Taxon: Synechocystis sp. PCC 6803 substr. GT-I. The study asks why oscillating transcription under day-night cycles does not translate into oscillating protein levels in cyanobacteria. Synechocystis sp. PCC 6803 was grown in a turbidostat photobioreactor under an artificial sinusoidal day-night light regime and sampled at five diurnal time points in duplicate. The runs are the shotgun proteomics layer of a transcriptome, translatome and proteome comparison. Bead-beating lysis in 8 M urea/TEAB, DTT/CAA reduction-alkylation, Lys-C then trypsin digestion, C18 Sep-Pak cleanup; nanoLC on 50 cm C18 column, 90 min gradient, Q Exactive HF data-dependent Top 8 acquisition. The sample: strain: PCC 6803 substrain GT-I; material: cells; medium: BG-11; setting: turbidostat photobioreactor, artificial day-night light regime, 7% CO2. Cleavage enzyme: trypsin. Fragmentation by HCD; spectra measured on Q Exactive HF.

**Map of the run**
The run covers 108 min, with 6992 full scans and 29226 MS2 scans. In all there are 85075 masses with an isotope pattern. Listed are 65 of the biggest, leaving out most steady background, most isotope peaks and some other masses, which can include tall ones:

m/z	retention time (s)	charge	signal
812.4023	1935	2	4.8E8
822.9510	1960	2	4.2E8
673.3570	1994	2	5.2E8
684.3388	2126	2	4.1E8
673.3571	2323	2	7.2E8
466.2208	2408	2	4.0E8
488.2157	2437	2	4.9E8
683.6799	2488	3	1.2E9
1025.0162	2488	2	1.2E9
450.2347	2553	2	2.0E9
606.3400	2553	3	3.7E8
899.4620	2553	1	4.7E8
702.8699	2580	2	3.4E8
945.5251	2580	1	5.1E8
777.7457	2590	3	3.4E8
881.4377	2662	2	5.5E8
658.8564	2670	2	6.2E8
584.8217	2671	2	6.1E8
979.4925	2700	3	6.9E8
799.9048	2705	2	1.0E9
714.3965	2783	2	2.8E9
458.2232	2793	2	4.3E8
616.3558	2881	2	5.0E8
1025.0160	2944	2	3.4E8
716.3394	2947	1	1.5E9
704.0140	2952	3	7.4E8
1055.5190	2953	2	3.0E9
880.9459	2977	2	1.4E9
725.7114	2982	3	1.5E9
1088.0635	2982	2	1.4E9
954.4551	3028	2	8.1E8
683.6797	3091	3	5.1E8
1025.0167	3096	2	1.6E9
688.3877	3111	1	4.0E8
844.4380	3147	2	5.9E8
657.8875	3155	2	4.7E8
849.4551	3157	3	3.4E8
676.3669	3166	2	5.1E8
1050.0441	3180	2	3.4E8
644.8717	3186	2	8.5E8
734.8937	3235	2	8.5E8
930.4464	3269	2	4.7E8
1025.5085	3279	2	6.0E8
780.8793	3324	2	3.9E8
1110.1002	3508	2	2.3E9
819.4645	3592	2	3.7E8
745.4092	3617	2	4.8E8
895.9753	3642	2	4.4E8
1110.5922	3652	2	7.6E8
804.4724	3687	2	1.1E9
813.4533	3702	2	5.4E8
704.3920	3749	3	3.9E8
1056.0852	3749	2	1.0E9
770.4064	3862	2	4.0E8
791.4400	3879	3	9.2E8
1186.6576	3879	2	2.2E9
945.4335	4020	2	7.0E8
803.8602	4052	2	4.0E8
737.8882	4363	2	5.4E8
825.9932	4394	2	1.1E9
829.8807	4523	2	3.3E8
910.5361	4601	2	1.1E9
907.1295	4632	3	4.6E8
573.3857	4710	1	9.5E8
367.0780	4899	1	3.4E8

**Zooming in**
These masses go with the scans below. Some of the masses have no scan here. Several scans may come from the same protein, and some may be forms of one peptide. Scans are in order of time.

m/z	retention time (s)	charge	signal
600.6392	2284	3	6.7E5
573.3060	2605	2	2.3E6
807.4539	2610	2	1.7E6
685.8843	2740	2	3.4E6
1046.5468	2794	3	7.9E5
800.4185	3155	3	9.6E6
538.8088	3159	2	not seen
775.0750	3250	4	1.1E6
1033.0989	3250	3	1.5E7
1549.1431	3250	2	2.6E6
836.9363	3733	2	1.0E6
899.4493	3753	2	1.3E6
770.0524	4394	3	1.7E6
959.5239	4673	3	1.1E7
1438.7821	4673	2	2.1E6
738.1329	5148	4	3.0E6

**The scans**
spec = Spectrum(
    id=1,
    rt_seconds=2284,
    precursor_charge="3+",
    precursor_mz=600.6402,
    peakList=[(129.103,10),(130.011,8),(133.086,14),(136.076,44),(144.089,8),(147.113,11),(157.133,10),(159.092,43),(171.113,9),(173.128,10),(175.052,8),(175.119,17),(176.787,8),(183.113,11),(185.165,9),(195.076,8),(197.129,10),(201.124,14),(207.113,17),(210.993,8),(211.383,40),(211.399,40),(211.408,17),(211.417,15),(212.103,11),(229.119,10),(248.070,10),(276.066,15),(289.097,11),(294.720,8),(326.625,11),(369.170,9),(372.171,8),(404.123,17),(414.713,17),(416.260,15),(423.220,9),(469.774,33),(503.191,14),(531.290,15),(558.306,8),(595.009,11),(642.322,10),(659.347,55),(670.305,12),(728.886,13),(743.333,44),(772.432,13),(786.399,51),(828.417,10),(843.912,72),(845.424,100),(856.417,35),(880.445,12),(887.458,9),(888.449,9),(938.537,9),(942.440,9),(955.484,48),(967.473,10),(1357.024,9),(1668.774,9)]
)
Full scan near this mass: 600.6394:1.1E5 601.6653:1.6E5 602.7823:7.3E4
Match: IDDDRQIVWQDQIR
Chance of being right: 0.99
Peak labels:
m/z 845.424: y6+
m/z 843.912: y13++
m/z 659.347: y5+
m/z 786.399: y12++
m/z 955.484: b8+
m/z 743.333: b6+
m/z 159.092: Imm-W
m/z 856.417: b7+
m/z 175.119: y1+
m/z 416.260: y3+
m/z 531.290: y4+
m/z 201.124: a2+
m/z 728.886: y11++
m/z 828.417: a7+
m/z 642.322: y5-NH3+
m/z 229.119: b2+
m/z 423.220: y6++
m/z 372.171: b6++

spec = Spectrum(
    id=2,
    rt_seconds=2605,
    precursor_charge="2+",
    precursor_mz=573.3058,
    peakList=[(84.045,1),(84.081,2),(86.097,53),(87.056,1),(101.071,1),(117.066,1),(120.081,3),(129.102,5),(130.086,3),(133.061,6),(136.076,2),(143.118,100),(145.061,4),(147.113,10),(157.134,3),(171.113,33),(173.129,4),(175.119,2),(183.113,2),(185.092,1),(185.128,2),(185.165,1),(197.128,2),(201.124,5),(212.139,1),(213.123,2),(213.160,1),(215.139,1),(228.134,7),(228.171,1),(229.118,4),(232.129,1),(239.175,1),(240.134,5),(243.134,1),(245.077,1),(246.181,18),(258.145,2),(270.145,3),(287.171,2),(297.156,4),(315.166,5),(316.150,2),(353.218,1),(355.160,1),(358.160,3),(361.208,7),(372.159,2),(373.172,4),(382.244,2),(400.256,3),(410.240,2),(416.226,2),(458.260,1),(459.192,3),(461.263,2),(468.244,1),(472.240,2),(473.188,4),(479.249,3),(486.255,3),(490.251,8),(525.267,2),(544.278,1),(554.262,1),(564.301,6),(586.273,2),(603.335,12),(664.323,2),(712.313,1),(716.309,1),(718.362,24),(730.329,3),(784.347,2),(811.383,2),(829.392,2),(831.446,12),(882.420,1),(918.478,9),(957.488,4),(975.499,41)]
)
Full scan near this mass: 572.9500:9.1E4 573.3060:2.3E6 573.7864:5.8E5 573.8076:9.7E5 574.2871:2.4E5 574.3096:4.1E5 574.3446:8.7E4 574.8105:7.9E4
Match: GLGSLDIEDVK
Chance of being right: 0.99
Peak labels:
m/z 143.118: a2+
m/z 86.097: Imm-L/I
m/z 975.499: y9+
m/z 171.113: b2+
m/z 718.362: y6+
m/z 246.181: y2+
m/z 603.335: y5+
m/z 831.446: y7+
m/z 147.113: y1+
m/z 918.478: y8+
m/z 490.251: y4+
m/z 228.134: b3+
m/z 361.208: y3+
m/z 564.301: precursor-H2O++
m/z 129.102: y1-H2O+
m/z 240.134: int. LGS-H2O
m/z 315.166: b4+
m/z 201.124: int. SL
m/z 173.129: int. SL-CO
m/z 297.156: b4-H2O+
m/z 145.061: int. GS
m/z 473.188: int. DIED
m/z 957.488: y9-H2O+
m/z 373.172: int. GSLD
m/z 229.118: int. LD
m/z 130.086: y1-NH3+
m/z 358.160: int. DIE
m/z 479.249: y9-H2O++
m/z 84.081: Imm-K-NH3
m/z 258.145: int. LGS
m/z 410.240: b5-H2O+
m/z 287.171: a4+
m/z 472.240: y4-H2O+
m/z 316.150: int. SLD
m/z 183.113: int. SL-H2O
m/z 416.226: y7++
m/z 525.267: b6-H2O+
m/z 245.077: int. ED
m/z 243.134: int. IE
m/z 215.139: int. IE-CO
m/z 84.045: Imm-E-H2O
m/z 228.171: y2-H2O+
m/z 117.066: int. GS-CO
m/z 882.420: b9-H2O+

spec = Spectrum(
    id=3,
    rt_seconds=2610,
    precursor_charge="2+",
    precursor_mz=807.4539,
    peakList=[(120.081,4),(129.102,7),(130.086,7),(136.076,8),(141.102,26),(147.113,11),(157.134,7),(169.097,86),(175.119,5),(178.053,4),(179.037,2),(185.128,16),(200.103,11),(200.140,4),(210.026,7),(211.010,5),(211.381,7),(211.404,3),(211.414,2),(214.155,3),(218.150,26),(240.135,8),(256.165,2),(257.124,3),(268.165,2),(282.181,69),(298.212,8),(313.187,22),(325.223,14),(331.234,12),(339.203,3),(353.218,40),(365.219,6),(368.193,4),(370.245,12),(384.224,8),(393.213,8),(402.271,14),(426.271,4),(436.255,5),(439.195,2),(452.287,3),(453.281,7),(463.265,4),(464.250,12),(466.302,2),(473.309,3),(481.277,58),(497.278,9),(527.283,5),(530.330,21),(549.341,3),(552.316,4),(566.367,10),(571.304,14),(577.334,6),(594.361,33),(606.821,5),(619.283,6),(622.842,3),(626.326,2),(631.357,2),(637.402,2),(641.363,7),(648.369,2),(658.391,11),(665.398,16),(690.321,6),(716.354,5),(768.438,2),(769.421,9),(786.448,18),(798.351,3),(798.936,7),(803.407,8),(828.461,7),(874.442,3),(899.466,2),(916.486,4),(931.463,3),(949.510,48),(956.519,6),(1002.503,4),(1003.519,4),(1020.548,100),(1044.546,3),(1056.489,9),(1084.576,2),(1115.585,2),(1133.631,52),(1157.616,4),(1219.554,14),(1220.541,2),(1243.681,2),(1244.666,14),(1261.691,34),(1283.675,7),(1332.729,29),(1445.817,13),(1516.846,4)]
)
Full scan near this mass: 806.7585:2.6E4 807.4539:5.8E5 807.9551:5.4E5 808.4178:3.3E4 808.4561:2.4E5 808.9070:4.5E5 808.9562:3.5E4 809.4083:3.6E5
Match: PALAQIAYQQGAAIAK
Chance of being right: 0.99
Peak labels:
m/z 1020.548: y10+
m/z 169.097: b2+
m/z 282.181: b3+
m/z 481.277: b5+
m/z 1133.631: y11+
m/z 949.510: y9+
m/z 353.218: b4+
m/z 1261.691: y12+
m/z 594.361: b6+
m/z 1332.729: y13+
m/z 141.102: a2+
m/z 218.150: y2+
m/z 313.187: int. LAQ
m/z 530.330: y6+
m/z 786.448: y8+
m/z 665.398: b7+
m/z 185.128: int. AL
m/z 325.223: a4+
m/z 402.271: y4+
m/z 1244.666: y12-NH3+
m/z 1445.817: y14+
m/z 331.234: y3+
m/z 464.250: b5-NH3+
m/z 200.103: int. AQ
m/z 658.391: y7+
m/z 147.113: y1+
m/z 566.367: a6+
m/z 769.421: y8-NH3+
m/z 384.224: int. ALAQ
m/z 136.076: Imm-Y
m/z 1283.675: b13+
m/z 798.936: precursor-NH3++
m/z 641.363: y7-NH3+
m/z 130.086: y1-NH3+
m/z 129.102: y1-H2O+
m/z 157.134: int. AL-CO
m/z 453.281: a5+
m/z 828.461: b8+
m/z 577.334: b6-NH3+
m/z 956.519: b9+
m/z 463.265: b5-H2O+
m/z 1516.846: y15+
m/z 426.271: int. LAQI
m/z 1003.519: y10-NH3+
m/z 200.140: y2-H2O+
m/z 622.842: y12-NH3++
m/z 473.309: y5+
m/z 257.124: int. QQ
m/z 256.165: int. ALA
m/z 1084.576: b10+
m/z 637.402: a7+
m/z 648.369: b7-NH3+

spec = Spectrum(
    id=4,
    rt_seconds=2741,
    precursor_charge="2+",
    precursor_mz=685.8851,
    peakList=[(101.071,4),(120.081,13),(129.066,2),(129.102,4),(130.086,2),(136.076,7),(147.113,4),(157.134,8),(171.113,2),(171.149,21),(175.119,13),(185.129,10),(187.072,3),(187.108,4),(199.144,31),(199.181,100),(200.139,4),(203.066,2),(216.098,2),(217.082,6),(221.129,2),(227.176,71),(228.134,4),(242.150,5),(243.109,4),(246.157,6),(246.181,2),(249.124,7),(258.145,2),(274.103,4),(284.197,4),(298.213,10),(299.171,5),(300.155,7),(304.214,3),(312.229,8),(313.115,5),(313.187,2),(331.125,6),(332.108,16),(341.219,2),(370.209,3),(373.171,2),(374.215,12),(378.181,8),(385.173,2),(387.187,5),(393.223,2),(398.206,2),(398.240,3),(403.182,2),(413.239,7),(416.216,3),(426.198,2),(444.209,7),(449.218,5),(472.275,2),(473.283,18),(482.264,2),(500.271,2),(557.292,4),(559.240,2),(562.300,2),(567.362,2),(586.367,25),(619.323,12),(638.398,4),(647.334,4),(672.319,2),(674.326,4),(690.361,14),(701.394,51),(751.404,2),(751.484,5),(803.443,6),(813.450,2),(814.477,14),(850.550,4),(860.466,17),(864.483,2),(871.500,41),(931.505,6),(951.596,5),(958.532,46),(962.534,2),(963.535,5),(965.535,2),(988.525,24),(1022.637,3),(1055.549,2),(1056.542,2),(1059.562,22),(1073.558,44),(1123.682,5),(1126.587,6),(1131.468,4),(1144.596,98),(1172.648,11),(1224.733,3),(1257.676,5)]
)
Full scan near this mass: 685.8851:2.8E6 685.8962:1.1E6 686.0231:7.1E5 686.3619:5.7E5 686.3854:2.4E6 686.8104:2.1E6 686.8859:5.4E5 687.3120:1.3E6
Match: LLADSGIDIVQAR
Chance of being right: 0.99
Peak labels:
m/z 199.181: a2+
m/z 1144.596: y11+
m/z 227.176: b2+
m/z 701.394: y6+
m/z 958.532: y9+
m/z 1073.558: y10+
m/z 871.500: y8+
m/z 586.367: y5+
m/z 473.283: y4+
m/z 814.477: y7+
m/z 175.119: y1+
m/z 374.215: y3+
m/z 298.213: b3+
m/z 185.129: int. LA
m/z 157.134: int. LA-CO
m/z 300.155: int. LAD
m/z 413.239: b4+
m/z 246.157: y2+
m/z 331.125: int. ADSG
m/z 1126.587: y11-H2O+
m/z 1257.676: y12+
m/z 299.171: int. VQA
m/z 387.187: int. LADS
m/z 200.139: int. VQ-CO
m/z 228.134: int. VQ
m/z 557.292: b6+
m/z 101.071: Imm-Q
m/z 274.103: int. ADS
m/z 187.072: int. AD
m/z 373.171: int. DSGI
m/z 258.145: int. SGI
m/z 1056.542: y10-NH3+
m/z 341.219: int. IVQ
m/z 171.113: int. GI
m/z 500.271: b5+
m/z 482.264: b5-H2O+
m/z 1055.549: y10-H2O+
m/z 472.275: a5+
m/z 203.066: int. DS

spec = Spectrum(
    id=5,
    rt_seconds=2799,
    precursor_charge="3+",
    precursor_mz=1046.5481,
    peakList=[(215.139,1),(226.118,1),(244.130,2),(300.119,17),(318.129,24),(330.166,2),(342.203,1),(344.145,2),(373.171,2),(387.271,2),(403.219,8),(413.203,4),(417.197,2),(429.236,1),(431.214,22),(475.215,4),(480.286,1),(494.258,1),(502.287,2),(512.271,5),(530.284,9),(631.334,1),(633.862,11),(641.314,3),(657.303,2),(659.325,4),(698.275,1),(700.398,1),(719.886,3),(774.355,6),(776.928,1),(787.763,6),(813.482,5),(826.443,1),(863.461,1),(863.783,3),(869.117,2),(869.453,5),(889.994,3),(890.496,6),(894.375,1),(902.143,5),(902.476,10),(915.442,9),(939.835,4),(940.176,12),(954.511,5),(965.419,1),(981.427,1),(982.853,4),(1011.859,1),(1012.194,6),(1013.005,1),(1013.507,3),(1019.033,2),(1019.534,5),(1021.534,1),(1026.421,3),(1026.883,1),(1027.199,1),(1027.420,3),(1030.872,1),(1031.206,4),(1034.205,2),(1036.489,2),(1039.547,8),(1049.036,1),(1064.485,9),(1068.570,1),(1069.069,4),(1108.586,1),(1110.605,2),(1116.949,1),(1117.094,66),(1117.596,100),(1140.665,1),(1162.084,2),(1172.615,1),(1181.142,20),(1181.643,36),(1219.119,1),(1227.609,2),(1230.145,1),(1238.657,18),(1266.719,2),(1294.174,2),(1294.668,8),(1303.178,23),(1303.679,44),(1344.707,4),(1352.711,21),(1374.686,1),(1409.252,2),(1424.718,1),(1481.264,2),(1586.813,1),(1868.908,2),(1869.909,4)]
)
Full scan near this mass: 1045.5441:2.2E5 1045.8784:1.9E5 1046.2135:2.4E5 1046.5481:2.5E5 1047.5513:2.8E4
Match: TSEIVEDKPVEENLIGDRAPELPSEVLR at M+3
Chance of being right: 0.99
Peak labels:
m/z 1117.596: y20++ 13C
m/z 1117.094: y20++
m/z 1303.679: y23++ 13C
m/z 1181.643: y21++ 13C
m/z 318.129: b3+
m/z 1303.178: y23++
m/z 431.214: b4+
m/z 1352.711: y24++
m/z 1181.142: y21++
m/z 1238.657: y22++
m/z 300.119: b3-H2O+
m/z 940.176: y25+++ 13C
m/z 633.862: y11++
m/z 530.284: b5+
m/z 403.219: a4+
m/z 1039.547: precursor-H2O+++
m/z 1294.668: y23-NH3++
m/z 774.355: b7+
m/z 1012.194: y27+++ 13C
m/z 890.496: y16++ 13C
m/z 1019.534: y18++ 13C
m/z 813.482: y7+
m/z 512.271: b5-H2O+
m/z 954.511: y17++
m/z 982.853: y26+++
m/z 939.835: y25+++
m/z 1069.069: y19++ 13C
m/z 1869.909: b17+ 13C
m/z 659.325: b6+
m/z 413.203: b4-H2O+
m/z 719.886: y13++
m/z 1013.507: b18++ 13C
m/z 889.994: y16++
m/z 641.314: b6-H2O+
m/z 1409.252: y25++
m/z 1868.908: b17+
m/z 1266.719: y11+
m/z 387.271: y3+
m/z 1019.033: y18++
m/z 502.287: a5+
m/z 244.130: int. DK
m/z 373.171: int. EDK
m/z 1110.605: y10+
m/z 1294.174: y23-H2O++
m/z 330.166: int. SEI
m/z 344.145: int. VED
m/z 1227.609: b11+
m/z 342.203: int. EIV
m/z 1108.586: y20-NH3++
m/z 1013.005: b18++
m/z 700.398: y6+
m/z 1374.686: b25++
m/z 1230.145: y22-NH3++
m/z 1011.859: y27+++
m/z 1068.570: y19++
m/z 429.236: int. SEIV

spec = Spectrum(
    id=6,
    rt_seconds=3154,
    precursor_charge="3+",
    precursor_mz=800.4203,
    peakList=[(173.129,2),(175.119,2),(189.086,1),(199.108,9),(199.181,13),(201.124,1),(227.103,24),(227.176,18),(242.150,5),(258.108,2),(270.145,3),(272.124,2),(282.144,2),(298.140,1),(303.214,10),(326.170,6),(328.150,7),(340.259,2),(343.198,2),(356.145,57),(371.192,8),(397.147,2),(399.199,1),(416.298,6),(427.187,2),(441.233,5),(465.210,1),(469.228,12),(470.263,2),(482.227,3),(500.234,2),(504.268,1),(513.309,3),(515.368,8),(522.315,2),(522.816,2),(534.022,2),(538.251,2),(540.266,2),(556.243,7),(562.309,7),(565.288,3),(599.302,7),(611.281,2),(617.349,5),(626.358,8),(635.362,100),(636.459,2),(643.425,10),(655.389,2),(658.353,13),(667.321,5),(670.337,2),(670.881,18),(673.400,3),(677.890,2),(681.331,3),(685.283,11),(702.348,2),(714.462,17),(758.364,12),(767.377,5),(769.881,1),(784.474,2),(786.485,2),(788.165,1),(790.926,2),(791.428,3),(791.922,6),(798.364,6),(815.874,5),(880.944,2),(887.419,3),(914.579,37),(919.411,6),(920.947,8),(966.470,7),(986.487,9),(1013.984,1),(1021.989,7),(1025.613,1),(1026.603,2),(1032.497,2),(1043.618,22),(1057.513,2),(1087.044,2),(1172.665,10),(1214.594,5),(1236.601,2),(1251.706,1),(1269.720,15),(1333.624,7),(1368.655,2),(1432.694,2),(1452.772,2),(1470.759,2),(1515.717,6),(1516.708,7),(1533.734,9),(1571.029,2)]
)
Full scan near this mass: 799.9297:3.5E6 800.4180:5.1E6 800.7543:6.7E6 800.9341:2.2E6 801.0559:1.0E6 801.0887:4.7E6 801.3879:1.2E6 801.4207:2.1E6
Match: LLIQGNNITVTEAIHDYVEEK
Chance of being right: 0.99
Peak labels:
m/z 227.176: b2+
m/z 199.181: a2+
m/z 758.364: y13-H2O++
m/z 1533.734: y13+
m/z 966.470: y17++
m/z 1021.989: y18-NH3++
m/z 1333.624: y11+
m/z 1516.708: y13-NH3+
m/z 919.411: y7+
m/z 1515.717: y13-H2O+
m/z 767.377: y13++
m/z 667.321: y5+
m/z 1432.694: y12+
m/z 1087.044: y19++
m/z 340.259: b3+
m/z 880.944: y15++
m/z 1032.497: y8+
m/z 504.268: y4+

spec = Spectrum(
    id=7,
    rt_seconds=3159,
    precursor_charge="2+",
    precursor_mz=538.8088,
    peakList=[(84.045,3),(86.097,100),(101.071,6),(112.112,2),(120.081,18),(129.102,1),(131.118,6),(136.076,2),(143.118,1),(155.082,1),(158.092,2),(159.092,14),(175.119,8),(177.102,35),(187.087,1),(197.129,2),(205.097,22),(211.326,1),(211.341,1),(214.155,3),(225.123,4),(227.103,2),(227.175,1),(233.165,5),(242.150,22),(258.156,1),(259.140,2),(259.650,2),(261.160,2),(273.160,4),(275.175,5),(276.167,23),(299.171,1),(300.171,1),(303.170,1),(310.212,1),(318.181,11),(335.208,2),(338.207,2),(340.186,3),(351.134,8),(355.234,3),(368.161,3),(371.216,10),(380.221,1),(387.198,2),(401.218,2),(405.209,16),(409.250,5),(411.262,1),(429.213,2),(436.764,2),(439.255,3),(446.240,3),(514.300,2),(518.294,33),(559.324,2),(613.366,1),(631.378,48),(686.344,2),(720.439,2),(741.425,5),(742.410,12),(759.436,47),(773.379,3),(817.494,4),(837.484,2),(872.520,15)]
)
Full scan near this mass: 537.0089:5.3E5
Match: GFIQLLETR
Chance of being right: 0.99
Peak labels:
m/z 86.097: Imm-L/I
m/z 631.378: y5+
m/z 759.436: y6+
m/z 177.102: a2+
m/z 518.294: y4+
m/z 276.167: y2+
m/z 205.097: b2+
m/z 242.150: int. IQ
m/z 120.081: Imm-F
m/z 405.209: y3+
m/z 872.520: y7+
m/z 742.410: y6-NH3+
m/z 318.181: b3+
m/z 371.216: y6-H2O++
m/z 175.119: y1+
m/z 101.071: Imm-Q
m/z 233.165: int. FI-CO
m/z 741.425: y6-H2O+
m/z 446.240: b4+
m/z 84.045: Imm-E-H2O
m/z 355.234: int. IQL
m/z 214.155: int. IQ-CO
m/z 559.324: b5+
m/z 436.764: y7++
m/z 259.140: y2-NH3+
m/z 261.160: int. FI
m/z 259.650: y4++
m/z 387.198: y3-H2O+
m/z 429.213: b4-NH3+
m/z 158.092: y1-NH3+
m/z 258.156: y2-H2O+
m/z 300.171: b3-H2O+
m/z 380.221: y6++
m/z 187.087: b2-H2O+
m/z 613.366: y5-H2O+
m/z 227.175: int. LL

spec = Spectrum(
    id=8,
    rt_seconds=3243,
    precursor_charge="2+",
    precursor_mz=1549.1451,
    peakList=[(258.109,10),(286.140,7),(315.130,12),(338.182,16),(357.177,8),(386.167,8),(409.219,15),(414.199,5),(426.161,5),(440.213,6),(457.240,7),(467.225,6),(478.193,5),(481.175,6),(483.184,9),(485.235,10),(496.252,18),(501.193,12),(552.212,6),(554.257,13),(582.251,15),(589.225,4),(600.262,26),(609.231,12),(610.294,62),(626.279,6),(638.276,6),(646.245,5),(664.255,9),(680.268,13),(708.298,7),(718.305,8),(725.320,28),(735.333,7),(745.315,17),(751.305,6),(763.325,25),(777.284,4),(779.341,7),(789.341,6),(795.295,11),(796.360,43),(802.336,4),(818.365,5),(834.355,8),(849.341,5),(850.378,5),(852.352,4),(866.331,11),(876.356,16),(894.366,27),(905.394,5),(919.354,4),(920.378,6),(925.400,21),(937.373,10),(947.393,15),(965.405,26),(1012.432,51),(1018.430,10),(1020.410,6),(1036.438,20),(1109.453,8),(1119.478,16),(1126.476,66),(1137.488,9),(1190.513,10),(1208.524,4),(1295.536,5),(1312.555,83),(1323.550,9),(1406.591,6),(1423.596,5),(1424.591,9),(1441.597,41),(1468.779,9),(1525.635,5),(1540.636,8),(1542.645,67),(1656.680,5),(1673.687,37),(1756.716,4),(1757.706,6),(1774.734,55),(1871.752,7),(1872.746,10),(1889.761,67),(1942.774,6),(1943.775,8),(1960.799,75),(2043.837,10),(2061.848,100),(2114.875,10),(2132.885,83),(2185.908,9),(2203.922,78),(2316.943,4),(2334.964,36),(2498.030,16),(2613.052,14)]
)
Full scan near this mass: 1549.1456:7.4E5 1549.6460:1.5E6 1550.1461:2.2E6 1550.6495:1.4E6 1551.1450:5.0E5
Match: VGEAGADYMAATADTMTEWNSEADNSAYR
Chance of being right: 0.95
Competing matches: GVEAGADYMAATADTMTEWNSEADNSAYR (0.05)
These differ by one swap of neighbours.
Peak labels, assuming the first:
m/z 2061.848: y18+
m/z 1312.555: y11+
m/z 2132.885: y19+
m/z 2203.922: y20+
m/z 1960.799: y17+
m/z 1542.645: y13+
m/z 1889.761: y16+
m/z 1126.476: y10+
m/z 610.294: y5+
m/z 1774.734: y15+
m/z 1012.432: y9+
m/z 796.360: y7+
m/z 1441.597: y12+
m/z 1673.687: y14+
m/z 2334.964: y21+
m/z 725.320: y6+
m/z 894.366: b9+
m/z 965.405: b10+
m/z 600.262: b7+
m/z 763.325: b8+
m/z 925.400: y8+
m/z 1036.438: b11+
m/z 496.252: y4+
m/z 745.315: b8-H2O+
m/z 876.356: b9-H2O+
m/z 338.182: y2+
m/z 1119.478: b12-H2O+
m/z 2498.030: y22+
m/z 947.393: b10-H2O+
m/z 582.251: b7-H2O+
m/z 409.219: y3+
m/z 2613.052: y23+
m/z 315.130: int. GEAG
m/z 485.235: b6+
m/z 2043.837: y18-H2O+
m/z 1018.430: b11-H2O+
m/z 1872.746: y16-NH3+
m/z 1190.513: b13-H2O+
m/z 2114.875: y19-H2O+
m/z 258.109: int. GEA
m/z 1424.591: b15+
m/z 1323.550: b14+
m/z 1137.488: b12+
m/z 2185.908: y20-H2O+
m/z 1943.775: y17-NH3+
m/z 1109.453: y10-NH3+
m/z 357.177: b4+
m/z 1540.636: precursor-NH3++
m/z 735.333: a8+
m/z 286.140: b3+
m/z 457.240: a6+
m/z 1871.752: y16-H2O+
m/z 708.298: y6-NH3+
m/z 467.225: b6-H2O+
m/z 481.175: int. ADYM
m/z 1942.774: y17-H2O+
m/z 1757.706: y15-NH3+
m/z 1295.536: y11-NH3+
m/z 1656.680: b17+
m/z 414.199: b5+
m/z 1423.596: y12-H2O+
m/z 1208.524: b13+
m/z 2316.943: y21-H2O+
m/z 1756.716: y15-H2O+

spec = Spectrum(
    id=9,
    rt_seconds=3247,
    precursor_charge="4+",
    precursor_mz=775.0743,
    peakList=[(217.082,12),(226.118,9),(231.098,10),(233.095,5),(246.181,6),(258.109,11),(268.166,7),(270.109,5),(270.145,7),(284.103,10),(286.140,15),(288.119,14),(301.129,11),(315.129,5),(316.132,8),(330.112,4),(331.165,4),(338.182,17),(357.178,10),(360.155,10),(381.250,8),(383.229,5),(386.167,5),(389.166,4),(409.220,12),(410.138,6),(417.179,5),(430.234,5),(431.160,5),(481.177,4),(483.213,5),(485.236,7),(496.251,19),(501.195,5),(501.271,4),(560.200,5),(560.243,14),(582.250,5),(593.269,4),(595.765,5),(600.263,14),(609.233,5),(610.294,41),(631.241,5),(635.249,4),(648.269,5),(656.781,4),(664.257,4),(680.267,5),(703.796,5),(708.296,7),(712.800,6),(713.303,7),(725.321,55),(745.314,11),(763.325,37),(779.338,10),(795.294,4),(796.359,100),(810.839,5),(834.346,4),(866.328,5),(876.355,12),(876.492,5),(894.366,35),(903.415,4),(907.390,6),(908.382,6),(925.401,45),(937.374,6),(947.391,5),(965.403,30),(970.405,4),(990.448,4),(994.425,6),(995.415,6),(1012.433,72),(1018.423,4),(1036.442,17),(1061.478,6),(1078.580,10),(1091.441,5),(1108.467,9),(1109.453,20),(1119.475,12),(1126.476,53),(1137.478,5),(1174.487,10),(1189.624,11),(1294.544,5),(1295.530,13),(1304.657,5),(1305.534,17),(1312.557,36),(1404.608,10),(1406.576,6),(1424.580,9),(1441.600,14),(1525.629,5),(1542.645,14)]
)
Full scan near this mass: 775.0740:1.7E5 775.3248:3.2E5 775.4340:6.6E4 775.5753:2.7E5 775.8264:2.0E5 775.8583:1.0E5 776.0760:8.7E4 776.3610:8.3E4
The same neutral mass as scan 8, at another charge and at about the same time. The peaks in common include scan 8's y6+, y7+, y8+, y9+, y10+, y11+, y12+ and y13+.
Match: VGEAGADYMAATADTMTEWNSEADNSAYR
Chance of being right: 0.99
Peak labels:
m/z 796.359: y7+
m/z 1012.433: y9+
m/z 725.321: y6+
m/z 1126.476: y10+
m/z 925.401: y8+
m/z 610.294: y5+
m/z 763.325: b8+
m/z 1312.557: y11+
m/z 894.366: b9+
m/z 965.403: b10+
m/z 1109.453: y10-NH3+
m/z 496.251: y4+
m/z 1036.442: b11+
m/z 338.182: y2+
m/z 1305.534: b14-H2O+
m/z 286.140: b3+
m/z 600.263: b7+
m/z 1441.600: y12+
m/z 288.119: int. TAD
m/z 1542.645: y13+
m/z 1295.530: y11-NH3+
m/z 409.220: y3+
m/z 876.355: b9-H2O+
m/z 217.082: int. DT
m/z 1119.475: b12-H2O+
m/z 745.314: b8-H2O+
m/z 258.109: int. GEA
m/z 301.129: int. WN
m/z 357.178: b4+
m/z 231.098: int. TE
m/z 779.338: y7-NH3+
m/z 1108.467: y10-H2O+
m/z 708.296: y6-NH3+
m/z 485.236: b6+
m/z 907.390: y8-H2O+
m/z 994.425: y9-H2O+
m/z 1406.576: y26++
m/z 995.415: y9-NH3+
m/z 410.138: int. DYM
m/z 908.382: y8-NH3+
m/z 233.095: int. TM
m/z 1137.478: b12+
m/z 315.129: int. GEAG
m/z 648.269: y11-NH3++
m/z 1525.629: y13-NH3+
m/z 703.796: y26++++
m/z 270.109: int. TAD-H2O
m/z 417.179: int. TEW
m/z 947.391: b10-H2O+
m/z 582.250: b7-H2O+
m/z 1294.544: y11-H2O+
m/z 656.781: y11++
m/z 1018.423: b11-H2O+
m/z 481.177: int. ADYM
m/z 389.166: int. TADT
m/z 593.269: y5-NH3+

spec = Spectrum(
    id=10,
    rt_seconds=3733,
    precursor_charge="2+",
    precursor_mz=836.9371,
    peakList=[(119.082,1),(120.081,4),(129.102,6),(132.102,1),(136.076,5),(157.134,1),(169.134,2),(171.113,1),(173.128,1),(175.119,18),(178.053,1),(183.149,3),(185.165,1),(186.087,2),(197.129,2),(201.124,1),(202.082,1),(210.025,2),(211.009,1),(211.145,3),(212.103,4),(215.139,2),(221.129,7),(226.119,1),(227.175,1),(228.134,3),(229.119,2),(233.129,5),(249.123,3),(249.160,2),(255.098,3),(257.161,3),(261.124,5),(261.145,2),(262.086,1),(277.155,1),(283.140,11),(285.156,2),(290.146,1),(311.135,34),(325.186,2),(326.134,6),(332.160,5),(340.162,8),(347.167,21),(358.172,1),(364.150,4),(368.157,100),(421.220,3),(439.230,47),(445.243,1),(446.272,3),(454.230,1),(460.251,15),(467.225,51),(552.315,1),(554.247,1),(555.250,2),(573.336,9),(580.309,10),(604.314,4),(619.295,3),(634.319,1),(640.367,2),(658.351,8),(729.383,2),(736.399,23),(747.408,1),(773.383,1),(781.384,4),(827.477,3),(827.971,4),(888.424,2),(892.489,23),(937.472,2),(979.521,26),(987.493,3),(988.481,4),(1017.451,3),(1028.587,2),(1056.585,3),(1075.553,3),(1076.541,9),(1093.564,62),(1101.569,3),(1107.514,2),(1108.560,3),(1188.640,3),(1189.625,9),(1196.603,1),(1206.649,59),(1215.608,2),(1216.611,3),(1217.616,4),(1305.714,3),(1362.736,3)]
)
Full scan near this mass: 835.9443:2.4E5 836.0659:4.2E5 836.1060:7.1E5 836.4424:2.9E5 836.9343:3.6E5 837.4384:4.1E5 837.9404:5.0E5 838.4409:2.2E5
Match: [Gln->pyro-Glu]-QAGAGVINSGVYLLGDR
Chance of being right: 0.99
Peak labels:
m/z 368.157: b5+
m/z 1093.564: y10+
m/z 1206.649: y11+
m/z 467.225: b6+
m/z 439.230: a6+
m/z 311.135: b4+
m/z 979.521: y9+
m/z 736.399: y6+
m/z 892.489: y8+
m/z 347.167: y3+
m/z 175.119: y1+
m/z 460.251: y4+
m/z 283.140: a4+
m/z 580.309: b7+
m/z 1076.541: y10-NH3+
m/z 573.336: y5+
m/z 1189.625: y11-NH3+
m/z 340.162: a5+
m/z 136.076: Imm-Y
m/z 212.103: a3+
m/z 781.384: b9+
m/z 1362.736: y13+
m/z 228.134: int. IN
m/z 1305.714: y12+
m/z 1075.553: y10-H2O+
m/z 1188.640: y11-H2O+
m/z 285.156: int. GAGV
m/z 186.087: int. GAG
m/z 249.160: int. YL-CO
m/z 937.472: b11+
m/z 290.146: y2+
m/z 171.113: int. LG
m/z 277.155: int. YL
m/z 552.315: a7+
m/z 227.175: int. LL
m/z 202.082: int. NS
m/z 358.172: int. NSGV
m/z 1196.603: b13-NH3+

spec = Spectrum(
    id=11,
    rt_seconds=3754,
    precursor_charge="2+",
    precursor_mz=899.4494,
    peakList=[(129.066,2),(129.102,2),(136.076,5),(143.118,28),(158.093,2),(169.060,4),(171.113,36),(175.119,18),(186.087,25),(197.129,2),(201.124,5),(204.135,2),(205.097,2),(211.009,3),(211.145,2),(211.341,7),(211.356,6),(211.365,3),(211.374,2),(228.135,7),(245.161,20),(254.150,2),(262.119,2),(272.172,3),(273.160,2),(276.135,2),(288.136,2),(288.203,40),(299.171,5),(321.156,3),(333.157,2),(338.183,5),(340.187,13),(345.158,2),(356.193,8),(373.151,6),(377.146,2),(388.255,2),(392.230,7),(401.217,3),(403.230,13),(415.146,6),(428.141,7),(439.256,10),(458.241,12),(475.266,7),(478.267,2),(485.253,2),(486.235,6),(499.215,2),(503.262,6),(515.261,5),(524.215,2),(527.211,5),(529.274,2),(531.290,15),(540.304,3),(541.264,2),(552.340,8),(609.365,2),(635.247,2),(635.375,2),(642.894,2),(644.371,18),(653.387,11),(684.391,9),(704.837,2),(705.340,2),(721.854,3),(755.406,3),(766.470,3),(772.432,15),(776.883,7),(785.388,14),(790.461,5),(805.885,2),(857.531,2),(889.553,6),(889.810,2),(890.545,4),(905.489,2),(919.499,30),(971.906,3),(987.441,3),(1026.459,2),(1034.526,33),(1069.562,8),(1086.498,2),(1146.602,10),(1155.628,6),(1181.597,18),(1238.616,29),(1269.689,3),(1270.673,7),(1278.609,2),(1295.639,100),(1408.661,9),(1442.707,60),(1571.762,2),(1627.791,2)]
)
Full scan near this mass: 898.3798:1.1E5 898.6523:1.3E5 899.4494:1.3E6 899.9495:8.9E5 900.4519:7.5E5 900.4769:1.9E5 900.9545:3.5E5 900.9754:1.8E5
Match: GLGQFGGFDFQLQDLR
Chance of being right: 0.99
Peak labels:
m/z 1295.639: y11+
m/z 1442.707: y12+
m/z 288.203: y2+
m/z 171.113: b2+
m/z 1034.526: y8+
m/z 919.499: y7+
m/z 1238.616: y10+
m/z 143.118: a2+
m/z 186.087: int. GQ
m/z 1181.597: y9+
m/z 175.119: y1+
m/z 644.371: y5+
m/z 772.432: y6+
m/z 531.290: y4+
m/z 403.230: y3+
m/z 356.193: b4+
m/z 776.883: y13-H2O++
m/z 228.135: b3+
m/z 475.266: a5+
m/z 503.262: b5+
m/z 486.235: b5-NH3+
m/z 338.183: b4-H2O+
m/z 299.171: int. LGQ
m/z 721.854: y12++
m/z 755.406: y6-NH3+
m/z 485.253: b5-H2O+
m/z 805.885: y14-NH3++
m/z 333.157: int. GQF
m/z 262.119: int. FGG
m/z 158.093: y1-NH3+
m/z 1627.791: y14+
m/z 377.146: int. GGFD
m/z 1278.609: y11-NH3+
m/z 1026.459: b10+
m/z 205.097: int. FG
m/z 276.135: int. QF

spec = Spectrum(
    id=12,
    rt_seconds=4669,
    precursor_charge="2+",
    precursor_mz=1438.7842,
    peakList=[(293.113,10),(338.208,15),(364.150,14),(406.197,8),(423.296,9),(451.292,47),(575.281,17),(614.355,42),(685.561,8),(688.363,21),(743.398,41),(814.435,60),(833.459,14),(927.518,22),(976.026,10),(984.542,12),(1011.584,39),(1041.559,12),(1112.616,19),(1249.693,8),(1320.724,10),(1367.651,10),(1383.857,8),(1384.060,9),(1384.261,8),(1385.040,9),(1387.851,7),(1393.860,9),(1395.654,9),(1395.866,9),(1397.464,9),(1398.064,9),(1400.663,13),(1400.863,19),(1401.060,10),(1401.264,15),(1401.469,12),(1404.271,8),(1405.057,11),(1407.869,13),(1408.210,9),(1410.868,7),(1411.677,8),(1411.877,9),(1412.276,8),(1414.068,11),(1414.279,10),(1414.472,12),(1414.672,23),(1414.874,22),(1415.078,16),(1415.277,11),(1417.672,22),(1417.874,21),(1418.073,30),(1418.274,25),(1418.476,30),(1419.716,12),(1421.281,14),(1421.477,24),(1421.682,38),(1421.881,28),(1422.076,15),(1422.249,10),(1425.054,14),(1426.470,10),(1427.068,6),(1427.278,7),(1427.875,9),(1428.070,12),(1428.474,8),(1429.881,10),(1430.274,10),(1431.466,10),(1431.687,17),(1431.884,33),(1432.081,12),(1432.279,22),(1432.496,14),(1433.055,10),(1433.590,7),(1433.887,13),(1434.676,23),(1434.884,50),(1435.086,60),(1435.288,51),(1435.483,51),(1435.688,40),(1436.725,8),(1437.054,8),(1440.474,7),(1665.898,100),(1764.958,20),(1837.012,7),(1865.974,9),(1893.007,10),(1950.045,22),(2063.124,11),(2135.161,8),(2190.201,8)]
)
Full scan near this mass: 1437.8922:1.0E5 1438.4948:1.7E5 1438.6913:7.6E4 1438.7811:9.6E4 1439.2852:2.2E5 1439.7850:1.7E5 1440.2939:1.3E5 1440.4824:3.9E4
Match: [Gln->pyro-Glu]-QILLYEALGGAVPTFAHTPLILNQEGK
Chance of being right: 0.99
Peak labels:
m/z 1665.898: y15+
m/z 814.435: b7+
m/z 451.292: b4+
m/z 614.355: b5+
m/z 743.398: b6+
m/z 1011.584: y9+
m/z 1950.045: y19+
m/z 927.518: b8+
m/z 688.363: y6+
m/z 575.281: y5+
m/z 338.208: b3+
m/z 833.459: y15++
m/z 364.150: int. YEA
m/z 1041.559: b10+
m/z 984.542: b9+
m/z 2063.124: y20+
m/z 1320.724: y12+
m/z 1430.274: precursor-NH3++
m/z 1865.974: b18+
m/z 423.296: a4+
m/z 406.197: int. LYE
m/z 1249.693: y11+

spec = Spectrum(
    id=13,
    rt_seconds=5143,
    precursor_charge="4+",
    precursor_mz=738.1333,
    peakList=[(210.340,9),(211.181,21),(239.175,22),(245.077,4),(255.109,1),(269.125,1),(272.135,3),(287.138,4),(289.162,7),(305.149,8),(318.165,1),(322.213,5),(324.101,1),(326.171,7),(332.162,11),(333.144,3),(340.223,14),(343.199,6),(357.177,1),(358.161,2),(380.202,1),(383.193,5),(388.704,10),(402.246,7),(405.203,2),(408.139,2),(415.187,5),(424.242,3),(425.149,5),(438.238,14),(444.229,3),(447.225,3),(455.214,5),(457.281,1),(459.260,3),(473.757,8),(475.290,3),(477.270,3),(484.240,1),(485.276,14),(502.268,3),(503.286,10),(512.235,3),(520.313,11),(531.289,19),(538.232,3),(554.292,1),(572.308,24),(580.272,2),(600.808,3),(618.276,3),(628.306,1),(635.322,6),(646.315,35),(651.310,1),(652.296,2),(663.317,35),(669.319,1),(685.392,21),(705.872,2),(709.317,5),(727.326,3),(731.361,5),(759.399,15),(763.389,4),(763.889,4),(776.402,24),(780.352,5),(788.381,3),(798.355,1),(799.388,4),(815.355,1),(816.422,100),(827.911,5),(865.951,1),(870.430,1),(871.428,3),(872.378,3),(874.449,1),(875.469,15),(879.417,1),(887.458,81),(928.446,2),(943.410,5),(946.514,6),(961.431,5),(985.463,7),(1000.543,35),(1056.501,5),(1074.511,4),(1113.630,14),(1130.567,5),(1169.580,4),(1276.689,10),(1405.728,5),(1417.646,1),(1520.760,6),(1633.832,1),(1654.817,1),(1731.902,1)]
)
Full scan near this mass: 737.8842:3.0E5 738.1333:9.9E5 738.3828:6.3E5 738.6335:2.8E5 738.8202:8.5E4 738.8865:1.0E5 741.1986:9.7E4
Match: unidentified

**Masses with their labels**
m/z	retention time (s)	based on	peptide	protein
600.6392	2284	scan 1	IDDDRQIVWQDQIR	gltX
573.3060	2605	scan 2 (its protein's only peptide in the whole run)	GLGSLDIEDVK	Sll0441 protein (P74688) (rests on one peptide)
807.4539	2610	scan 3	PALAQIAYQQGAAIAK	ndh
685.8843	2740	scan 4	LLADSGIDIVQAR	ndh
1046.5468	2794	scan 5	TSEIVEDKPVEENLIGDRAPELPSEVLR at M+3	hpf
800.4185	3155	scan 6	LLIQGNNITVTEAIHDYVEEK	hpf
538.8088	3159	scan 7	GFIQLLETR	sll0936
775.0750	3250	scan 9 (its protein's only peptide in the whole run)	VGEAGADYMAATADTMTEWNSEADNSAYR	Ssl2245 protein (P73489) (rests on one peptide)
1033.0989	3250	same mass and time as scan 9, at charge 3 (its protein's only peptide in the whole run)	VGEAGADYMAATADTMTEWNSEADNSAYR	Ssl2245 protein (P73489) (rests on one peptide)
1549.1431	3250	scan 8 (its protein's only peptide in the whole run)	VGEAGADYMAATADTMTEWNSEADNSAYR	Ssl2245 protein (P73489) (rests on one peptide)
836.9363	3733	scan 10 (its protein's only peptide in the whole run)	[Gln->pyro-Glu]-QAGAGVINSGVYLLGDR	Slr0007 protein (Q55668) (rests on one peptide)
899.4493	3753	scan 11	GLGQFGGFDFQLQDLR	Cation or drug efflux system protein (P73998)
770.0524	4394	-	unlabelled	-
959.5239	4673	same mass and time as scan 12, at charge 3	[Gln->pyro-Glu]-QILLYEALGGAVPTFAHTPLILNQEGK	gltX
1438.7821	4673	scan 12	[Gln->pyro-Glu]-QILLYEALGGAVPTFAHTPLILNQEGK	gltX
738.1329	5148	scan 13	unlabelled	-

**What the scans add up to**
- Scans 1 and 12: 2 peptides of Glutamate--tRNA ligase (gltX, Q55778). These scans cover residues 149-162 and 223-249 of its 483 residues.
- Scans 3 and 4: 2 peptides of NADH dehydrogenase (ndh, P74614). These scans cover residues 108-120 and 364-379 of its 524 residues.
- Scans 5 and 6: 2 peptides of Ribosome hibernation promotion factor (hpf, P74518). These scans cover residues 3-23 and 108-135 of its 191 residues.